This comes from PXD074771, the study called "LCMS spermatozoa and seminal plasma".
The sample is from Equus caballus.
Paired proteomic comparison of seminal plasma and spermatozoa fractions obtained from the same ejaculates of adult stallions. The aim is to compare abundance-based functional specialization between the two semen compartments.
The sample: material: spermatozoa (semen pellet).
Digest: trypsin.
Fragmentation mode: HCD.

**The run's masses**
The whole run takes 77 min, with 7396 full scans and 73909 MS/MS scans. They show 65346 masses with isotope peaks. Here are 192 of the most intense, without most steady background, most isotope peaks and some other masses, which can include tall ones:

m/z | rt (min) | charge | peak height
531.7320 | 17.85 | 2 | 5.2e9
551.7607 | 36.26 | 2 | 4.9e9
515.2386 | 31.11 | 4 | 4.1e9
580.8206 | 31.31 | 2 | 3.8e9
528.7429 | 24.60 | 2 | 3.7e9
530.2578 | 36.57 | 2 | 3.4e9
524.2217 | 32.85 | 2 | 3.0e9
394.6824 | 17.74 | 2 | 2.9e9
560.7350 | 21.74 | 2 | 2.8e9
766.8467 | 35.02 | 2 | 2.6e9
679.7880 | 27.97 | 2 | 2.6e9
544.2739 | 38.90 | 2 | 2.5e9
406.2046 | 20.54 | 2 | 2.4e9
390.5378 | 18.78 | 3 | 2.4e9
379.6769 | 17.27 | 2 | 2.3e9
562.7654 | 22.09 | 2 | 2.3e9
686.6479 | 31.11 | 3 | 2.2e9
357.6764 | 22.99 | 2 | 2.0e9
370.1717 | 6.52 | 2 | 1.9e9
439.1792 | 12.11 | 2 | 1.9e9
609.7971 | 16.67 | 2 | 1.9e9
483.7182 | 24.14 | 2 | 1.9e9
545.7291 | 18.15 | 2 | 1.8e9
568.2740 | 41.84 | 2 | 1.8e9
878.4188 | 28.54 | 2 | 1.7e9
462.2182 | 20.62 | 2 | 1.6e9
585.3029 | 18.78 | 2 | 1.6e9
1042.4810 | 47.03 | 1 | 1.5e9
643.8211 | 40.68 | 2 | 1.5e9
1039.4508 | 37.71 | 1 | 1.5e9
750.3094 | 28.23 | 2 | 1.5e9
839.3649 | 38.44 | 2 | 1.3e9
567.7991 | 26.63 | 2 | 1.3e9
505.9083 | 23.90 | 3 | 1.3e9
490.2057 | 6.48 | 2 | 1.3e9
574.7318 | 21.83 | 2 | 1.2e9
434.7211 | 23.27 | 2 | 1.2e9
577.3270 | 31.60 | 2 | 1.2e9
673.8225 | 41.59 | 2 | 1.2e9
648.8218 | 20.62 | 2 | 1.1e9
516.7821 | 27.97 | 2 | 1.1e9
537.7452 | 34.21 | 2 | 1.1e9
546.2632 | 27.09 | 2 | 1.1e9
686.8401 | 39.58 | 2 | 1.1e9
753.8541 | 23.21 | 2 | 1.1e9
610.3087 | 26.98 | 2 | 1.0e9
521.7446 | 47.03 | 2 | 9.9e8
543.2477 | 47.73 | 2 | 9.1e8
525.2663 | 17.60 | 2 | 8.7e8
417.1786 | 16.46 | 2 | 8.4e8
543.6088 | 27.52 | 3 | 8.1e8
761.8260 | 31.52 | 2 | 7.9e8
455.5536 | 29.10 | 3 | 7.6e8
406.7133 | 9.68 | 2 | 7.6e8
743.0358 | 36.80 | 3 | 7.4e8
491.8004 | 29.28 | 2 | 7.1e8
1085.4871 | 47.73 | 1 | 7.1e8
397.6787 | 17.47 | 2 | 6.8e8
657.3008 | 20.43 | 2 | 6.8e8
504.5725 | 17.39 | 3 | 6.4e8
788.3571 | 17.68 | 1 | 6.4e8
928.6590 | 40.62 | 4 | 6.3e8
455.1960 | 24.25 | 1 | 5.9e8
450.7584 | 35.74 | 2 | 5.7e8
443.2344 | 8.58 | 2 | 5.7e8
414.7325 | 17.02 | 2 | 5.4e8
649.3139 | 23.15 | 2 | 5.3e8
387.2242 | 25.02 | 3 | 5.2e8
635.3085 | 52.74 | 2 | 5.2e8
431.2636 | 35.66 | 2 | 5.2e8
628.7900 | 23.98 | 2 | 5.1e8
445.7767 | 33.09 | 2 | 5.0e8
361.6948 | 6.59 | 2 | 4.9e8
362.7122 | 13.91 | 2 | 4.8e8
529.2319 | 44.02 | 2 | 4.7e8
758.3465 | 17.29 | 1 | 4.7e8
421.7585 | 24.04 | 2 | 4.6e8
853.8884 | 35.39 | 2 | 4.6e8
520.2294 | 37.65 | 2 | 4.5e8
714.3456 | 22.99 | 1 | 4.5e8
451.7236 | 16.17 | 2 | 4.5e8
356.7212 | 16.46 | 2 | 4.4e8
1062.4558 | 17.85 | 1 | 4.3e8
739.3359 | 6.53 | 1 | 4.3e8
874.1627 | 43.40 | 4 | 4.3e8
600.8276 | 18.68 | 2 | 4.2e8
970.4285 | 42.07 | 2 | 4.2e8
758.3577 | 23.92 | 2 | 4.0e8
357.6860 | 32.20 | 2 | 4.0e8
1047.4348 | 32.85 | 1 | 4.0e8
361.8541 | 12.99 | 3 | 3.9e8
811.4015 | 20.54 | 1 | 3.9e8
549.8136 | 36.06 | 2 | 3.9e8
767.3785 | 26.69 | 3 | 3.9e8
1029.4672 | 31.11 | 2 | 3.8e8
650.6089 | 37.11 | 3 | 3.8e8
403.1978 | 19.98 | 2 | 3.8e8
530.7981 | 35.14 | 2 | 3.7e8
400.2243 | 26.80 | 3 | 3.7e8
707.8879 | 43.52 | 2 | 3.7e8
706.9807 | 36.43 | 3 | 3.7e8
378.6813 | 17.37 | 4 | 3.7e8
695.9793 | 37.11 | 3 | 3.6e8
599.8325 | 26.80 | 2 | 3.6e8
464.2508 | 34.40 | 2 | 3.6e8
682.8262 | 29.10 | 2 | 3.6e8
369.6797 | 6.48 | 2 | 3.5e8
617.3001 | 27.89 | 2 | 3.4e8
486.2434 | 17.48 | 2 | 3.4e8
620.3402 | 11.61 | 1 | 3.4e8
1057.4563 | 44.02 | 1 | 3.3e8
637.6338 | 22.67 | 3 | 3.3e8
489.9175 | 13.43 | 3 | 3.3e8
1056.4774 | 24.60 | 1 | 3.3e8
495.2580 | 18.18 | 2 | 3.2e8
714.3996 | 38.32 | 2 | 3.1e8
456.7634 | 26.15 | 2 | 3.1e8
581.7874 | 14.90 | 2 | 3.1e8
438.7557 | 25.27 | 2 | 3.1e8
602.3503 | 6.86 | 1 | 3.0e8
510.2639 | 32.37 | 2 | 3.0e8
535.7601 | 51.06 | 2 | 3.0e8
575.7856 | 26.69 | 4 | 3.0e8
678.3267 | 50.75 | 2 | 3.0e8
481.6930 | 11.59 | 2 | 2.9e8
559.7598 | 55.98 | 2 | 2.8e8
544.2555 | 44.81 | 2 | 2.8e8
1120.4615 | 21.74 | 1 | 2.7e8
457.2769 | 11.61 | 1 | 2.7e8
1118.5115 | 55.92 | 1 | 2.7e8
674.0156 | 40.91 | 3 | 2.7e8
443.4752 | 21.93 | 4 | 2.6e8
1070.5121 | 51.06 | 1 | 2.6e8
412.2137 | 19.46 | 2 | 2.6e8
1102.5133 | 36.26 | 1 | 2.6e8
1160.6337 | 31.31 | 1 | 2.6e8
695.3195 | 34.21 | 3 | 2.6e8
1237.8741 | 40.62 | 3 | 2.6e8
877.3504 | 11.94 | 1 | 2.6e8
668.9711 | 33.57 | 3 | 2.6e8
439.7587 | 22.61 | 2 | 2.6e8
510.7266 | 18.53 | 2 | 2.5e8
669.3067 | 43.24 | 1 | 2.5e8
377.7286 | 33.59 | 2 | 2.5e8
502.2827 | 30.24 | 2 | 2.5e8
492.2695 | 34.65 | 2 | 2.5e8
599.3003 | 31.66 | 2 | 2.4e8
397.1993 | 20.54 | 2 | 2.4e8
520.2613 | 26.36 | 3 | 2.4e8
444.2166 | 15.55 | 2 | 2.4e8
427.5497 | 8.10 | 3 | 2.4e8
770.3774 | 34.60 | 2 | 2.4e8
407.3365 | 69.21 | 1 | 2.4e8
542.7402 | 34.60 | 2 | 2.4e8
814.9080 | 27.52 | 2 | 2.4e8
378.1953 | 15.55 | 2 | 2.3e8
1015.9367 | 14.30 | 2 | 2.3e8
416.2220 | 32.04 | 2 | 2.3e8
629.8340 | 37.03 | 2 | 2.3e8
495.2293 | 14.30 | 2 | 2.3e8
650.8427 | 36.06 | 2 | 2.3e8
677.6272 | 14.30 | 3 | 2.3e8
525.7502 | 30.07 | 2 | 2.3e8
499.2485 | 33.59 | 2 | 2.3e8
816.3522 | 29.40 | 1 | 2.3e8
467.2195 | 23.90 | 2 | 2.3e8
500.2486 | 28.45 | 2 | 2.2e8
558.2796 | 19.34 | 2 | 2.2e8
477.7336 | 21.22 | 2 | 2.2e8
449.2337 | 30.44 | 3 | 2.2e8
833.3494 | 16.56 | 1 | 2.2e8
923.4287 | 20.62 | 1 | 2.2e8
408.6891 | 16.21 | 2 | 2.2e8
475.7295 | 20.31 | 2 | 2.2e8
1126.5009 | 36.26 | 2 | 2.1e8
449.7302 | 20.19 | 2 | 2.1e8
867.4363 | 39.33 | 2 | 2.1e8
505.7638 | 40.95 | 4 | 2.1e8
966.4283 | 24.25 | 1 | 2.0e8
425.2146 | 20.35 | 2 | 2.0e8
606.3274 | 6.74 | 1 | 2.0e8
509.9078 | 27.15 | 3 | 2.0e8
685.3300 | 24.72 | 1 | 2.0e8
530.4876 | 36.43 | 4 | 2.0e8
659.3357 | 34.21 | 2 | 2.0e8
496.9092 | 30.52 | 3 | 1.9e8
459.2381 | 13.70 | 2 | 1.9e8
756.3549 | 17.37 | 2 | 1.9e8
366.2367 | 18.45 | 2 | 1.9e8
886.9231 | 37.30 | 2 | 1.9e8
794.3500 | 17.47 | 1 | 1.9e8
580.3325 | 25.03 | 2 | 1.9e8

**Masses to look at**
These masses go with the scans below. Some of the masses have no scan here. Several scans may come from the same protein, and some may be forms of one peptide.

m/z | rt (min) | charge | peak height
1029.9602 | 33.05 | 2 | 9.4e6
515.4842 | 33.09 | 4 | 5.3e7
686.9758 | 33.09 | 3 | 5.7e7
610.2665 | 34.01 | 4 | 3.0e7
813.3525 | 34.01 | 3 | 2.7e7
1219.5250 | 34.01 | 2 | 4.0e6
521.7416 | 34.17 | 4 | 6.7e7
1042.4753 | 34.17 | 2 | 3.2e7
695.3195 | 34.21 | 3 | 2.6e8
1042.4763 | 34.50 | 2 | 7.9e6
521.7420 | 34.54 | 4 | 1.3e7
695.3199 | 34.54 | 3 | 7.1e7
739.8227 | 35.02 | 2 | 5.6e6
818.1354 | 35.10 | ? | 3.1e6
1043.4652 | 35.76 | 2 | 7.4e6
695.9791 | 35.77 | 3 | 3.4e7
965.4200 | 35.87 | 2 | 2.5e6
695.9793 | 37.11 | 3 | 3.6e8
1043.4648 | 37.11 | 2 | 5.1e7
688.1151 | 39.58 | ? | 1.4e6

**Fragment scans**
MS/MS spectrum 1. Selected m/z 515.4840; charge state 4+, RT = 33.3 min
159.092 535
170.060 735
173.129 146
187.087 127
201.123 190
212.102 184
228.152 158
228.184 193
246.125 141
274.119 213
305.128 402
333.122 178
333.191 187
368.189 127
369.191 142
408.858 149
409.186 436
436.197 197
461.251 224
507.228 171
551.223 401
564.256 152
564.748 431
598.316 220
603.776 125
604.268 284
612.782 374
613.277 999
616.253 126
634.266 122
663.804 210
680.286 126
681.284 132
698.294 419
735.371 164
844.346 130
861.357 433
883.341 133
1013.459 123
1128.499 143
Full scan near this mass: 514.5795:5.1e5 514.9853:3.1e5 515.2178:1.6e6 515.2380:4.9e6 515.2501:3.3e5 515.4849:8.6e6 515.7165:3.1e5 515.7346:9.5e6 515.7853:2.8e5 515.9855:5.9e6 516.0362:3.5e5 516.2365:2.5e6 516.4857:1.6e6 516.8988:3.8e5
Ions assigned: {"y2": 333.191, "y4": 461.251, "y5": 598.316, "y6": 735.371, "y6^2": 368.189, "y8": 1013.459, "y8^2": 507.228, "y9": 1128.499, "y9^2": 564.748, "y10^2": 613.277, "y10^3": 409.186, "y11^2": 663.804, "b2": 201.123, "b5": 634.266, "y10-H2O^2": 604.268, "b3-H2O": 369.191, "b5-H2O": 616.253, "a2": 173.129, "SW-CO internal": 246.125, "SW internal": 274.119, "Imm-W": 159.092}
Top hit: ISWC[+57.0215]SVTPN[+0.9840]YDHHGAWK - firm, 98%
From: Seminal plasma protein HSP-1 (P81121)

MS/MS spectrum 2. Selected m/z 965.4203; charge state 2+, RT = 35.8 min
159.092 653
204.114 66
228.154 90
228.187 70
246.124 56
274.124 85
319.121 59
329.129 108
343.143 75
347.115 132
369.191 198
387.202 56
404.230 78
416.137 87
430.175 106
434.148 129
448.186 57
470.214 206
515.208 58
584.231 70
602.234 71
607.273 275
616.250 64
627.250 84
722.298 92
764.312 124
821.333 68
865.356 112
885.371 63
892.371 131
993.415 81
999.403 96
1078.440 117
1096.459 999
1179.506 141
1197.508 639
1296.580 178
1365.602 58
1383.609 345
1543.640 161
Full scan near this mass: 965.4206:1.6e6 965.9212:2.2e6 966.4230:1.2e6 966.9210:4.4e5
Ions assigned: {"y4": 470.214, "y5": 607.273, "y6": 722.298, "y7": 885.371, "y8": 999.403, "y9": 1096.459, "y10": 1197.508, "y11": 1296.580, "y12": 1383.609, "y13": 1543.640, "y14^2": 865.356, "b3": 387.202, "y9-H2O": 1078.440, "y10-H2O": 1179.506, "y12-H2O": 1365.602, "b3-H2O": 369.191, "b5-H2O": 616.250, "WC[+57.0215]-CO internal": 319.121, "WC[+57.0215] internal": 347.115, "SWC[+57.0215]-H2O internal": 416.137, "SWC[+57.0215] internal": 434.148, "C[+57.0215]SVT internal": 448.186, "PNYDH internal": 627.250, "PNYDHH internal": 764.312, "Imm-W": 159.092}
Top hit: ISWC[+57.0215]SVTPNYDHHGAW - firm, 99%
From: Seminal plasma protein HSP-1 (P81121)

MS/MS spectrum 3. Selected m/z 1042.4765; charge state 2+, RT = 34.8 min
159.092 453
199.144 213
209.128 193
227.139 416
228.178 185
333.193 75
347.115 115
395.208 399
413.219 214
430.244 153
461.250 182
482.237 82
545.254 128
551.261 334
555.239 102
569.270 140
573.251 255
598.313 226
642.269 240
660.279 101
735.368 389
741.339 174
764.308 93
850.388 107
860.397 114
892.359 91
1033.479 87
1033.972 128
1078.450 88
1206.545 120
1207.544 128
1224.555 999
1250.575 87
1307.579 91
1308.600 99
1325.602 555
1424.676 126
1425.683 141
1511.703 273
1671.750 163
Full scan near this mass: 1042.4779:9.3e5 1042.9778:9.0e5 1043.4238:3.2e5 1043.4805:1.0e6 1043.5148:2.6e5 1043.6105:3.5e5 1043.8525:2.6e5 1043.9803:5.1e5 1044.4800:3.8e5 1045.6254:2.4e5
Against scan 1, the neutral mass is about 25.03 Da heavier. The peaks in common include that scan's y2, y4, y5 and y6.
Ions assigned: {"y2": 333.193, "y4": 461.250, "y5": 598.313, "y6": 735.368, "y7": 850.388, "y10": 1224.555, "y11": 1325.602, "y12": 1424.676, "y13": 1511.703, "y14": 1671.750, "b2": 227.139, "b3": 413.219, "b4": 573.251, "b5": 660.279, "b7": 860.397, "y10-H2O": 1206.545, "y10-NH3": 1207.544, "y11-H2O": 1307.579, "b2-H2O": 209.128, "b3-H2O": 395.208, "b4-H2O": 555.239, "b5-H2O": 642.269, "b6-H2O": 741.339, "a2": 199.144, "a4": 545.254, "precursor-H2O^2": 1033.479, "precursor-NH3^2": 1033.972, "WC[+57.0215] internal": 347.115, "PNYDHH internal": 764.308, "Imm-W": 159.092, "y12 isotope": 1425.683}
Top hit: [+26.0157]-ISWC[+57.0215]SVTPNYDHHGAWK - good, 90%
From: Seminal plasma protein HSP-1 (P81121)

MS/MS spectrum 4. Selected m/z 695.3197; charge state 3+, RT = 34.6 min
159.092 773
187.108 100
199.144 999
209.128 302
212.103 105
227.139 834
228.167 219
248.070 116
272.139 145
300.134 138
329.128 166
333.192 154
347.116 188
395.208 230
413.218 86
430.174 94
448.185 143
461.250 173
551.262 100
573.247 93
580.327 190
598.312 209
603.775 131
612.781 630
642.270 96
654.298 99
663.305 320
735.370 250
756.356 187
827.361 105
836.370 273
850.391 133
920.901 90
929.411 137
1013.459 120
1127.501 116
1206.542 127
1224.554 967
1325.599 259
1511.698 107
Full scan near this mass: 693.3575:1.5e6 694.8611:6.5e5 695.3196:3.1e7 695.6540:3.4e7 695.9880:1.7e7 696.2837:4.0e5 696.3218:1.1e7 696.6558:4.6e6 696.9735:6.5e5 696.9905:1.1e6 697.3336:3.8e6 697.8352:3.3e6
The same neutral mass as scan 3, in a different charge state and at about the same time. Shared peaks include that scan's y2, y4, y5, y6, y7, y10, y11 and y13.
Ions assigned: {"y2": 333.192, "y4": 461.250, "y5": 598.312, "y6": 735.370, "y7": 850.391, "y8": 1013.459, "y9": 1127.501, "y10": 1224.554, "y10^2": 612.781, "y11": 1325.599, "y11^2": 663.305, "y13": 1511.698, "y13^2": 756.356, "y14^2": 836.370, "y15^2": 929.411, "b2": 227.139, "b3": 413.218, "b4": 573.247, "y10-H2O": 1206.542, "y10-H2O^2": 603.775, "y11-H2O^2": 654.298, "y14-H2O^2": 827.361, "y15-NH3^2": 920.901, "b2-H2O": 209.128, "b3-H2O": 395.208, "b5-H2O": 642.270, "a2": 199.144, "SV internal": 187.108, "PN internal": 212.103, "C[+57.0215]S internal": 248.070, "WC[+57.0215] internal": 347.116, "C[+57.0215]SVT internal": 448.185, "Imm-W": 159.092}
Top hit: [+26.0157]-ISWC[+57.0215]SVTPNYDHHGAWK - good, 90%
From: Seminal plasma protein HSP-1 (P81121)

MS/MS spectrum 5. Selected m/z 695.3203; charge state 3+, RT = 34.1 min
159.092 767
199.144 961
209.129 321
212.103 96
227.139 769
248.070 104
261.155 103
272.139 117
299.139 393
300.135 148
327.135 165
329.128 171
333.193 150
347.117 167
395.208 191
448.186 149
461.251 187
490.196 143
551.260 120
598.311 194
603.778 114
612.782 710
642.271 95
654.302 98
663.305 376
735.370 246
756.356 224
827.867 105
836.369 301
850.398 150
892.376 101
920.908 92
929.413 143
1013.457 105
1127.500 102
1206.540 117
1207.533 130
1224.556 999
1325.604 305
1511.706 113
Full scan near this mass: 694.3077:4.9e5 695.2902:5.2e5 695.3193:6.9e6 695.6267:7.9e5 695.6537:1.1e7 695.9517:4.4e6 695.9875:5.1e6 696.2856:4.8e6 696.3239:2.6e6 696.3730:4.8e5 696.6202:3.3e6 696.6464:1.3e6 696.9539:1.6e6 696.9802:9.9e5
Same neutral mass as scan 3, in a different charge state. Recurring here: that scan's y2, y4, y5, y6, y7, y10, y11 and y13.
Ions assigned: {"y2": 333.193, "y4": 461.251, "y5": 598.311, "y6": 735.370, "y7": 850.398, "y8": 1013.457, "y9": 1127.500, "y10": 1224.556, "y10^2": 612.782, "y11": 1325.604, "y11^2": 663.305, "y13": 1511.706, "y13^2": 756.356, "y14^2": 836.369, "y15^2": 929.413, "b2": 227.139, "y10-H2O": 1206.540, "y10-NH3": 1207.533, "y10-H2O^2": 603.778, "y11-H2O^2": 654.302, "b2-H2O": 209.129, "b3-H2O": 395.208, "b5-H2O": 642.271, "a2": 199.144, "PN internal": 212.103, "C[+57.0215]S internal": 248.070, "WC[+57.0215] internal": 347.117, "C[+57.0215]SVT internal": 448.186, "PNYD internal": 490.196, "Imm-W": 159.092}
Top hit: [+26.0157]-ISWC[+57.0215]SVTPNYDHHGAWK - good, 85%
From: Seminal plasma protein HSP-1 (P81121)

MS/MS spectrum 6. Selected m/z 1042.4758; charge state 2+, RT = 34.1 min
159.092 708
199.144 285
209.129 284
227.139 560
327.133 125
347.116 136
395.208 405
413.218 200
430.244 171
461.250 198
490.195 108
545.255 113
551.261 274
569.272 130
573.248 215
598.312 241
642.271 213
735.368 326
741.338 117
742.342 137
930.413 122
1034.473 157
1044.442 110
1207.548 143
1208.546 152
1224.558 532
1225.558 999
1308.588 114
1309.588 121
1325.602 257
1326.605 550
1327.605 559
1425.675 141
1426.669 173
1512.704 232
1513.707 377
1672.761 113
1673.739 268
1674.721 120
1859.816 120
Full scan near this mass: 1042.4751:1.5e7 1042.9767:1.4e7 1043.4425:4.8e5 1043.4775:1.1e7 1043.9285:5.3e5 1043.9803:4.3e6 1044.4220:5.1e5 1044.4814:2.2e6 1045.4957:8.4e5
The same neutral mass as scan 4, at another charge. The peaks in common include scan 4's b2, b3, b4, y4, y5, y6, y10 and y11.
Ions assigned: {"y4": 461.250, "y5": 598.312, "y6": 735.368, "y10": 1224.558, "y11": 1325.602, "b2": 227.139, "b3": 413.218, "b4": 573.248, "b2-H2O": 209.129, "b3-H2O": 395.208, "b5-H2O": 642.271, "b6-H2O": 741.338, "a2": 199.144, "a4": 545.255, "WC[+57.0215] internal": 347.116, "PNYD internal": 490.195, "Imm-W": 159.092}
Top hit: [+26.0157]-ISWC[+57.0215]SVTPNYDHHGAWK - good, 90%
From: Seminal plasma protein HSP-1 (P81121)

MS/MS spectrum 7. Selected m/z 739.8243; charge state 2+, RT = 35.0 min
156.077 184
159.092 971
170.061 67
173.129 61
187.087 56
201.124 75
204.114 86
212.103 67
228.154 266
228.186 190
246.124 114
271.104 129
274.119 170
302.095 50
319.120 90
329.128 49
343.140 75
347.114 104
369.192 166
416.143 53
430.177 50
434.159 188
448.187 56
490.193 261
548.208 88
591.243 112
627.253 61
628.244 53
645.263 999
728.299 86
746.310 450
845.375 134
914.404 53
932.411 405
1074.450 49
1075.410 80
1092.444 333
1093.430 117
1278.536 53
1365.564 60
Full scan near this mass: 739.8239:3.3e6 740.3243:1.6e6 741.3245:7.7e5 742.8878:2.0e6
Relative to scan 2, the neutral mass is about 451.19 Da lighter. Moved by the same mass: scan 2's y5 to 156.077 (y1 here), y6 to 271.104 (y2 here), y8 to 548.208 (y4 here), y9 to 645.263 (y5 here), y10 to 746.310 (y6 here).
Ions assigned: {"y1": 156.077, "y2": 271.104, "y4": 548.208, "y5": 645.263, "y6": 746.310, "y7": 845.375, "y8": 932.411, "y9": 1092.444, "y10": 1278.536, "y11": 1365.564, "b2": 201.124, "y5-H2O": 627.253, "y5-NH3": 628.244, "y6-H2O": 728.299, "y8-H2O": 914.404, "y9-NH3": 1075.410, "b3-H2O": 369.192, "a2": 173.129, "PN internal": 212.103, "SW-CO internal": 246.124, "SW internal": 274.119, "C[+57.0215]SVT internal": 448.187, "PNYD internal": 490.193, "Imm-W": 159.092}
Top hit: ISWC[+57.0215]SVTPNYDH - firm, 99%
From: Seminal plasma protein HSP-1 (P81121)

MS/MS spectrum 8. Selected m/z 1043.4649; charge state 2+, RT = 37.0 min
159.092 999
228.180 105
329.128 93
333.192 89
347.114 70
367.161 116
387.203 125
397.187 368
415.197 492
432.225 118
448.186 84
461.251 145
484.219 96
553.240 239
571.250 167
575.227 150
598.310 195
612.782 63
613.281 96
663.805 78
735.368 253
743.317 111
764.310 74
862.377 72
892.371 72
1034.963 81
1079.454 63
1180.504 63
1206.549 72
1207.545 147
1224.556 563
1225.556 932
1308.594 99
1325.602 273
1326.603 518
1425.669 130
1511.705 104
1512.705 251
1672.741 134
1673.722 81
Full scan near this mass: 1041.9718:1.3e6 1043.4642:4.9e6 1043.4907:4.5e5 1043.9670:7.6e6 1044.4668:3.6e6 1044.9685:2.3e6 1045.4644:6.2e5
Relative to scan 5, this peptide measures about 1.98 Da heavier. The peaks in common include scan 5's y2, y4, y5, y6, y10, y10^2, y11 and y13.
Ions assigned: {"y2": 333.192, "y4": 461.251, "y5": 598.310, "y6": 735.368, "y10": 1224.556, "y10^2": 612.782, "y11": 1325.602, "y13": 1511.705, "b3": 415.197, "b4": 575.227, "b7": 862.377, "y10-H2O": 1206.549, "b3-H2O": 397.187, "b6-H2O": 743.317, "a3": 387.203, "WC[+57.0215] internal": 347.114, "C[+57.0215]SVT internal": 448.186, "PNYDHH internal": 764.310, "Imm-W": 159.092}
Top hit: [+27.9949]-ISWC[+57.0215]SVTPNYDHHGAWK - good, 85%
From: Seminal plasma protein HSP-1 (P81121)

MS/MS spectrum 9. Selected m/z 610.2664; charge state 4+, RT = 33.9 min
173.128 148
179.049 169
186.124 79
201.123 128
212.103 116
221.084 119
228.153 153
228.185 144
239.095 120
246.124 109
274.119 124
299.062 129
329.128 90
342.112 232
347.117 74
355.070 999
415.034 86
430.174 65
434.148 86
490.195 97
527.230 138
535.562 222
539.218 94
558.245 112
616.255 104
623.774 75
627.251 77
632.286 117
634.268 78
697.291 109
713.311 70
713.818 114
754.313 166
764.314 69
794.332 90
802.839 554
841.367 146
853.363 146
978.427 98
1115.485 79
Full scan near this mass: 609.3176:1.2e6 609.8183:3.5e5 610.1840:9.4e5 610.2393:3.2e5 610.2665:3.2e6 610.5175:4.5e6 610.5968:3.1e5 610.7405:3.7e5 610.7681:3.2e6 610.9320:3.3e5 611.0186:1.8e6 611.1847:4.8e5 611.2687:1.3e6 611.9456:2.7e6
Relative to scan 1, this peptide measures about 379.13 Da heavier. The peaks in common include scan 1's b2 and b5. Moved by the same mass, divided by the ion's charge: that scan's y9^2 to 754.313 (y11^2 here), y10^2 to 802.839 (y12^2 here), y10^3 to 535.562 (y12^3 here), y11^2 to 853.363 (y13^2 here).
Ions assigned: {"y1": 179.049, "y2": 342.112, "y3": 527.230, "y4": 713.311, "y6": 841.367, "y7": 978.427, "y8": 1115.485, "y8^2": 558.245, "y10^2": 697.291, "y11^2": 754.313, "y12^2": 802.839, "y12^3": 535.562, "y13^2": 853.363, "b2": 201.123, "b5": 634.268, "y12-NH3^2": 794.332, "b5-H2O": 616.255, "a2": 173.128, "PN internal": 212.103, "SW-CO internal": 246.124, "SW internal": 274.119, "WC[+57.0215] internal": 347.117, "SWC[+57.0215] internal": 434.148, "PNYD internal": 490.195, "PNYDH internal": 627.251, "PNYDHH internal": 764.314}
Top hit: ISWC[+57.0215]SVTPNYDHHGAWK[+57.0215]YC[+57.0215] - good, 90%
From: Seminal plasma protein HSP-1 (P81121)

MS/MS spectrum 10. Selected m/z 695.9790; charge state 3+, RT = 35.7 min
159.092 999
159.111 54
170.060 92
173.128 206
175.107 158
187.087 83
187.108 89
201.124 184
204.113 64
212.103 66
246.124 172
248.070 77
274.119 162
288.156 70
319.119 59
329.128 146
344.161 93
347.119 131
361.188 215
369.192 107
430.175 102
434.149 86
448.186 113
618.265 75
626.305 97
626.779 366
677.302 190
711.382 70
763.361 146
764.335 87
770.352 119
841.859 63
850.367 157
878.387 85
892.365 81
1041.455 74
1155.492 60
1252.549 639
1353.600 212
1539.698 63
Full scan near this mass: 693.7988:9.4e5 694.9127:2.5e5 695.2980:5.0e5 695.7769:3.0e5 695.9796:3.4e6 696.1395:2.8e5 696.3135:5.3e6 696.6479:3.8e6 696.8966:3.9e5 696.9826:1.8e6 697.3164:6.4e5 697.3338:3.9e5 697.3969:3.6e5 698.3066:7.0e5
Ions assigned: no assignments
Top hit: none found

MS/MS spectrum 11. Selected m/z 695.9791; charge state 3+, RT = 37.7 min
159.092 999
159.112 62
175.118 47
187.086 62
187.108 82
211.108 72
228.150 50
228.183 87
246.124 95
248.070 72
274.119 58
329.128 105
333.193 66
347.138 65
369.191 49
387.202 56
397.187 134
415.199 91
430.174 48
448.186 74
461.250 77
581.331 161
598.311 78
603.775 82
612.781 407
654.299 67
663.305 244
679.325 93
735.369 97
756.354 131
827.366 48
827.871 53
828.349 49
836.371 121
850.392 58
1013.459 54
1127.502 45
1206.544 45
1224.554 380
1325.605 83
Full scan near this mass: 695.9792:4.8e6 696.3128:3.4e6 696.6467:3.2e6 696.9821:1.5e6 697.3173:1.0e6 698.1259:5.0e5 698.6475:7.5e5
Same neutral mass as scan 8, in a different charge state. Recurring here: scan 8's b3, y2, y4, y5, y6, y10, y10^2 and y11.
Ions assigned: {"y2": 333.193, "y4": 461.250, "y5": 598.311, "y6": 735.369, "y7": 850.392, "y8": 1013.459, "y9": 1127.502, "y10": 1224.554, "y10^2": 612.781, "y11": 1325.605, "y11^2": 663.305, "y13^2": 756.354, "y14^2": 836.371, "b3": 415.199, "y10-H2O": 1206.544, "y10-H2O^2": 603.775, "y11-H2O^2": 654.299, "y14-H2O^2": 827.366, "b2-H2O": 211.108, "b3-H2O": 397.187, "a3": 387.202, "SV-CO internal": 159.112, "SV internal": 187.108, "SW-CO internal": 246.124, "C[+57.0215]S internal": 248.070, "SW internal": 274.119, "C[+57.0215]SV-H2O internal": 329.128, "C[+57.0215]SV internal": 347.138, "C[+57.0215]SVT internal": 448.186, "Imm-W": 159.092, "y14-H2O^2 isotope": 827.871}
Top hit: [+27.9949]-ISWC[+57.0215]SVTPNYDHHGAWK - good, 85%
From: Seminal plasma protein HSP-1 (P81121)

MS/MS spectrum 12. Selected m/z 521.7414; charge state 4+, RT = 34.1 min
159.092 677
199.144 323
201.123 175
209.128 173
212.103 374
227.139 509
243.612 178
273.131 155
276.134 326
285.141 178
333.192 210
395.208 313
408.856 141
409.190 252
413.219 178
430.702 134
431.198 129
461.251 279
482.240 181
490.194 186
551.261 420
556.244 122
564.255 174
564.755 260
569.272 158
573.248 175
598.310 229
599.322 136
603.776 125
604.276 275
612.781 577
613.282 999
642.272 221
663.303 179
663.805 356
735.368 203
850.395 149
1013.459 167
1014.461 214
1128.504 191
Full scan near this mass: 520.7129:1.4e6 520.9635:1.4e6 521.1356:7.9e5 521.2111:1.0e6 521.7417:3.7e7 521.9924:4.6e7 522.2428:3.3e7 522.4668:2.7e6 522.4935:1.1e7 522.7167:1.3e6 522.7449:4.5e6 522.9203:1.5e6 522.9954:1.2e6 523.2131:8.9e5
The same neutral mass as scan 6, in a different charge state and at about the same time. Recurring here: that scan's b2, b3, b4, y4, y5 and y6.
Ions assigned: {"y2": 333.192, "y4": 461.251, "y5": 598.310, "y6": 735.368, "y7": 850.395, "y8": 1013.459, "y9^2": 564.255, "y10^2": 612.781, "y10^3": 408.856, "y11^2": 663.303, "b2": 227.139, "b3": 413.219, "b4": 573.248, "y10-H2O^2": 603.776, "b2-H2O": 209.128, "b3-H2O": 395.208, "b5-H2O": 642.272, "a2": 199.144, "VT internal": 201.123, "PN internal": 212.103, "PNYD internal": 490.194, "Imm-W": 159.092}
Top hit: [+26.0157]-ISWC[+57.0215]SVTPNYDHHGAWK - good, 85%
From: Seminal plasma protein HSP-1 (P81121)

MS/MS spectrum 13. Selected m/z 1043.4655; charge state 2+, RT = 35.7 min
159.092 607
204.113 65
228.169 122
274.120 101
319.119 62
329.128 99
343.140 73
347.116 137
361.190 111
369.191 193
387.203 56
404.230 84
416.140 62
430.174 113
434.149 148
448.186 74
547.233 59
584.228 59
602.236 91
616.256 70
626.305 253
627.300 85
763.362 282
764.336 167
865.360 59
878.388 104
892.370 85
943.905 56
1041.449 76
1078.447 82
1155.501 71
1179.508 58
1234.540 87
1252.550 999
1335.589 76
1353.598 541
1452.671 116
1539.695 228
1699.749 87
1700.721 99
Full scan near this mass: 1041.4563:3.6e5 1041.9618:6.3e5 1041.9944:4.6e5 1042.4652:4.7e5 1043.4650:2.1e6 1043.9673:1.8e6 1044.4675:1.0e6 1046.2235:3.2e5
Ions assigned: no assignments
Top hit: unknown

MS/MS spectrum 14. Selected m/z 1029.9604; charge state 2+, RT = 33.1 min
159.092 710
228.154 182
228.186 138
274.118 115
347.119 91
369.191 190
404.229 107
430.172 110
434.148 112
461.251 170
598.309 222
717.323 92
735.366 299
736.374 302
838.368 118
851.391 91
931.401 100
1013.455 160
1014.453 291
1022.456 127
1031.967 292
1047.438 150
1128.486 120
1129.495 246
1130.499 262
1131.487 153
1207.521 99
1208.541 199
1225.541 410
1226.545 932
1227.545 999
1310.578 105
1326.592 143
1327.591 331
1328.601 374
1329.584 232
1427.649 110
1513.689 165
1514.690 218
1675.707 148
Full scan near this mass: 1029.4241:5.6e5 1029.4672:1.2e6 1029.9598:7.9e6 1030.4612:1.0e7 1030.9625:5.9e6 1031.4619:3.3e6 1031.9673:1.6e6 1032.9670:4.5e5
The same neutral mass as scan 1, in a different charge state and at about the same time. Recurring here: scan 1's y4, y5, y6, y8 and y9.
Ions assigned: {"y3": 404.229, "y4": 461.251, "y5": 598.309, "y6": 735.366, "y8": 1013.455, "y9": 1128.486, "y10": 1225.541, "y11": 1326.592, "y10-H2O": 1207.521, "b3-H2O": 369.191, "SWC[+57.0215] internal": 434.148, "Imm-W": 159.092}
Top hit: ISWC[+57.0215]SVTPN[+0.9840]YDHHGAWK - good, 95%
From: Seminal plasma protein HSP-1 (P81121)

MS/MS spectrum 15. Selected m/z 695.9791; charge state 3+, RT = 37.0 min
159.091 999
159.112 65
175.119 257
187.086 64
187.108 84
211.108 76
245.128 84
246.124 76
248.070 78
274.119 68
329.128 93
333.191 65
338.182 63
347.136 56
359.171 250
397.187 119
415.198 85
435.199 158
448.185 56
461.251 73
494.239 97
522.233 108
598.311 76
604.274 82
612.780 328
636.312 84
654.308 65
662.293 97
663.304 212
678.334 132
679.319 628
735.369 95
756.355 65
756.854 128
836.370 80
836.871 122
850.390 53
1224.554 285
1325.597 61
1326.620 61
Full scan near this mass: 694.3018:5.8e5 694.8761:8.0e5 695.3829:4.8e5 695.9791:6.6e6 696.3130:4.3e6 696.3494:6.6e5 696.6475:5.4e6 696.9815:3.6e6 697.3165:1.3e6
The same precursor as scan 11. Shared peaks include scan 11's y6, y7, y10, y10^2, y11, y11^2, y13^2 and y14^2.
Ions assigned: {"y2": 333.191, "y4": 461.251, "y5": 598.311, "y6": 735.369, "y7": 850.390, "y10": 1224.554, "y10^2": 612.780, "y11": 1325.597, "y11^2": 663.304, "y13^2": 756.355, "y14^2": 836.370, "b3": 415.198, "b2-H2O": 211.108, "b3-H2O": 397.187, "SV-CO internal": 159.112, "SV internal": 187.108, "SW-CO internal": 246.124, "C[+57.0215]S internal": 248.070, "SW internal": 274.119, "C[+57.0215]SV-H2O internal": 329.128, "C[+57.0215]SV internal": 347.136, "C[+57.0215]SVT internal": 448.185, "Imm-W": 159.091, "y14^2 isotope": 836.871}
Top hit: [+27.9949]-ISWC[+57.0215]SVTPNYDHHGAWK - fair, 80%; else IS[+27.9949]WC[+57.0215]SVTPNYDHHGAWK - speculative, 5%
The peaks do not settle the modification site.
From: Seminal plasma protein HSP-1 (P81121)

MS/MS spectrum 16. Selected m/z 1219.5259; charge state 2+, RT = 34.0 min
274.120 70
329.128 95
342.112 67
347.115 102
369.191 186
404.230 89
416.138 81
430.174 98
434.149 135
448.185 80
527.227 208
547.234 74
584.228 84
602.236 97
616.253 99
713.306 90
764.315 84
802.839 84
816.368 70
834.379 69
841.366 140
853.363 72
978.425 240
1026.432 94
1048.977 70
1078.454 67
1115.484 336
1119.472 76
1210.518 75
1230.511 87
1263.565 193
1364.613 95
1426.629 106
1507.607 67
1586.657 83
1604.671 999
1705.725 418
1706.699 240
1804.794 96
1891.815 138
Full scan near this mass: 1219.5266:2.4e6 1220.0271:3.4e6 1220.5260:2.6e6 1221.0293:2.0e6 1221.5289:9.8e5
The same neutral mass as scan 9, at another charge and at about the same time. Shared peaks include that scan's y2, y3, y4, y6, y7, y8, y12^2 and y13^2.
Ions assigned: {"y2": 342.112, "y3": 527.227, "y4": 713.306, "y6": 841.366, "y7": 978.425, "y8": 1115.484, "y9": 1230.511, "y11": 1507.607, "y12": 1604.671, "y12^2": 802.839, "y13": 1705.725, "y13^2": 853.363, "y14": 1804.794, "y15": 1891.815, "y16^2": 1026.432, "y17^2": 1119.472, "b4": 547.234, "b7": 834.379, "b17^2": 1048.977, "y12-H2O": 1586.657, "b3-H2O": 369.191, "b5-H2O": 616.253, "b7-H2O": 816.368, "precursor-H2O^2": 1210.518, "SW internal": 274.120, "WC[+57.0215] internal": 347.115, "SWC[+57.0215]-H2O internal": 416.138, "SWC[+57.0215] internal": 434.149, "C[+57.0215]SVT internal": 448.185, "PNYDHH internal": 764.315}
Top hit: ISWC[+57.0215]SVTPNYDHHGAWK[+57.0215]YC[+57.0215] - good, 90%
From: Seminal plasma protein HSP-1 (P81121)

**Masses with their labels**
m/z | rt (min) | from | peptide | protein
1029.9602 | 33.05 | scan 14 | ISWC[+57.0215]SVTPN[+0.9840]YDHHGAWK | Seminal plasma protein HSP-1 (P81121)
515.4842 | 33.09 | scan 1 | ISWC[+57.0215]SVTPN[+0.9840]YDHHGAWK | Seminal plasma protein HSP-1 (P81121)
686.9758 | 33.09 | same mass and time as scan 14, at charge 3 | ISWC[+57.0215]SVTPN[+0.9840]YDHHGAWK | Seminal plasma protein HSP-1 (P81121)
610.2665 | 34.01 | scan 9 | ISWC[+57.0215]SVTPNYDHHGAWK[+57.0215]YC[+57.0215] | Seminal plasma protein HSP-1 (P81121)
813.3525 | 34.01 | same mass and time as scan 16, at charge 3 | ISWC[+57.0215]SVTPNYDHHGAWK[+57.0215]YC[+57.0215] | Seminal plasma protein HSP-1 (P81121)
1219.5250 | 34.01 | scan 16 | ISWC[+57.0215]SVTPNYDHHGAWK[+57.0215]YC[+57.0215] | Seminal plasma protein HSP-1 (P81121)
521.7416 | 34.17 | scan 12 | [+26.0157]-ISWC[+57.0215]SVTPNYDHHGAWK | Seminal plasma protein HSP-1 (P81121)
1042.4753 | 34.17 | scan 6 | [+26.0157]-ISWC[+57.0215]SVTPNYDHHGAWK | Seminal plasma protein HSP-1 (P81121)
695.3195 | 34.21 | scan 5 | [+26.0157]-ISWC[+57.0215]SVTPNYDHHGAWK | Seminal plasma protein HSP-1 (P81121)
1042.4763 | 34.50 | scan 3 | [+26.0157]-ISWC[+57.0215]SVTPNYDHHGAWK | Seminal plasma protein HSP-1 (P81121)
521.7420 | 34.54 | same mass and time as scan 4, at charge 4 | [+26.0157]-ISWC[+57.0215]SVTPNYDHHGAWK | Seminal plasma protein HSP-1 (P81121)
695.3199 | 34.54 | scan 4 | [+26.0157]-ISWC[+57.0215]SVTPNYDHHGAWK | Seminal plasma protein HSP-1 (P81121)
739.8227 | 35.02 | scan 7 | ISWC[+57.0215]SVTPNYDH | Seminal plasma protein HSP-1 (P81121)
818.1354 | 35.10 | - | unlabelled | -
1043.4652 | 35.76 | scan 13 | unlabelled | -
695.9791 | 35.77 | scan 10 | unlabelled | -
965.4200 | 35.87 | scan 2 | ISWC[+57.0215]SVTPNYDHHGAW | Seminal plasma protein HSP-1 (P81121)
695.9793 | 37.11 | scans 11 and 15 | [+27.9949]-ISWC[+57.0215]SVTPNYDHHGAWK | Seminal plasma protein HSP-1 (P81121)
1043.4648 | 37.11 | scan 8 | [+27.9949]-ISWC[+57.0215]SVTPNYDHHGAWK | Seminal plasma protein HSP-1 (P81121)
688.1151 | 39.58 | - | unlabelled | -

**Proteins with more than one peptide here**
- Scans 1, 2, 3, 4, 5, 6, 7, 8, 9, 11, 12, 14, 15 and 16: 4 peptides of Seminal plasma protein HSP-1 (P81121). These scans cover residues 102-120 of its 120 residues.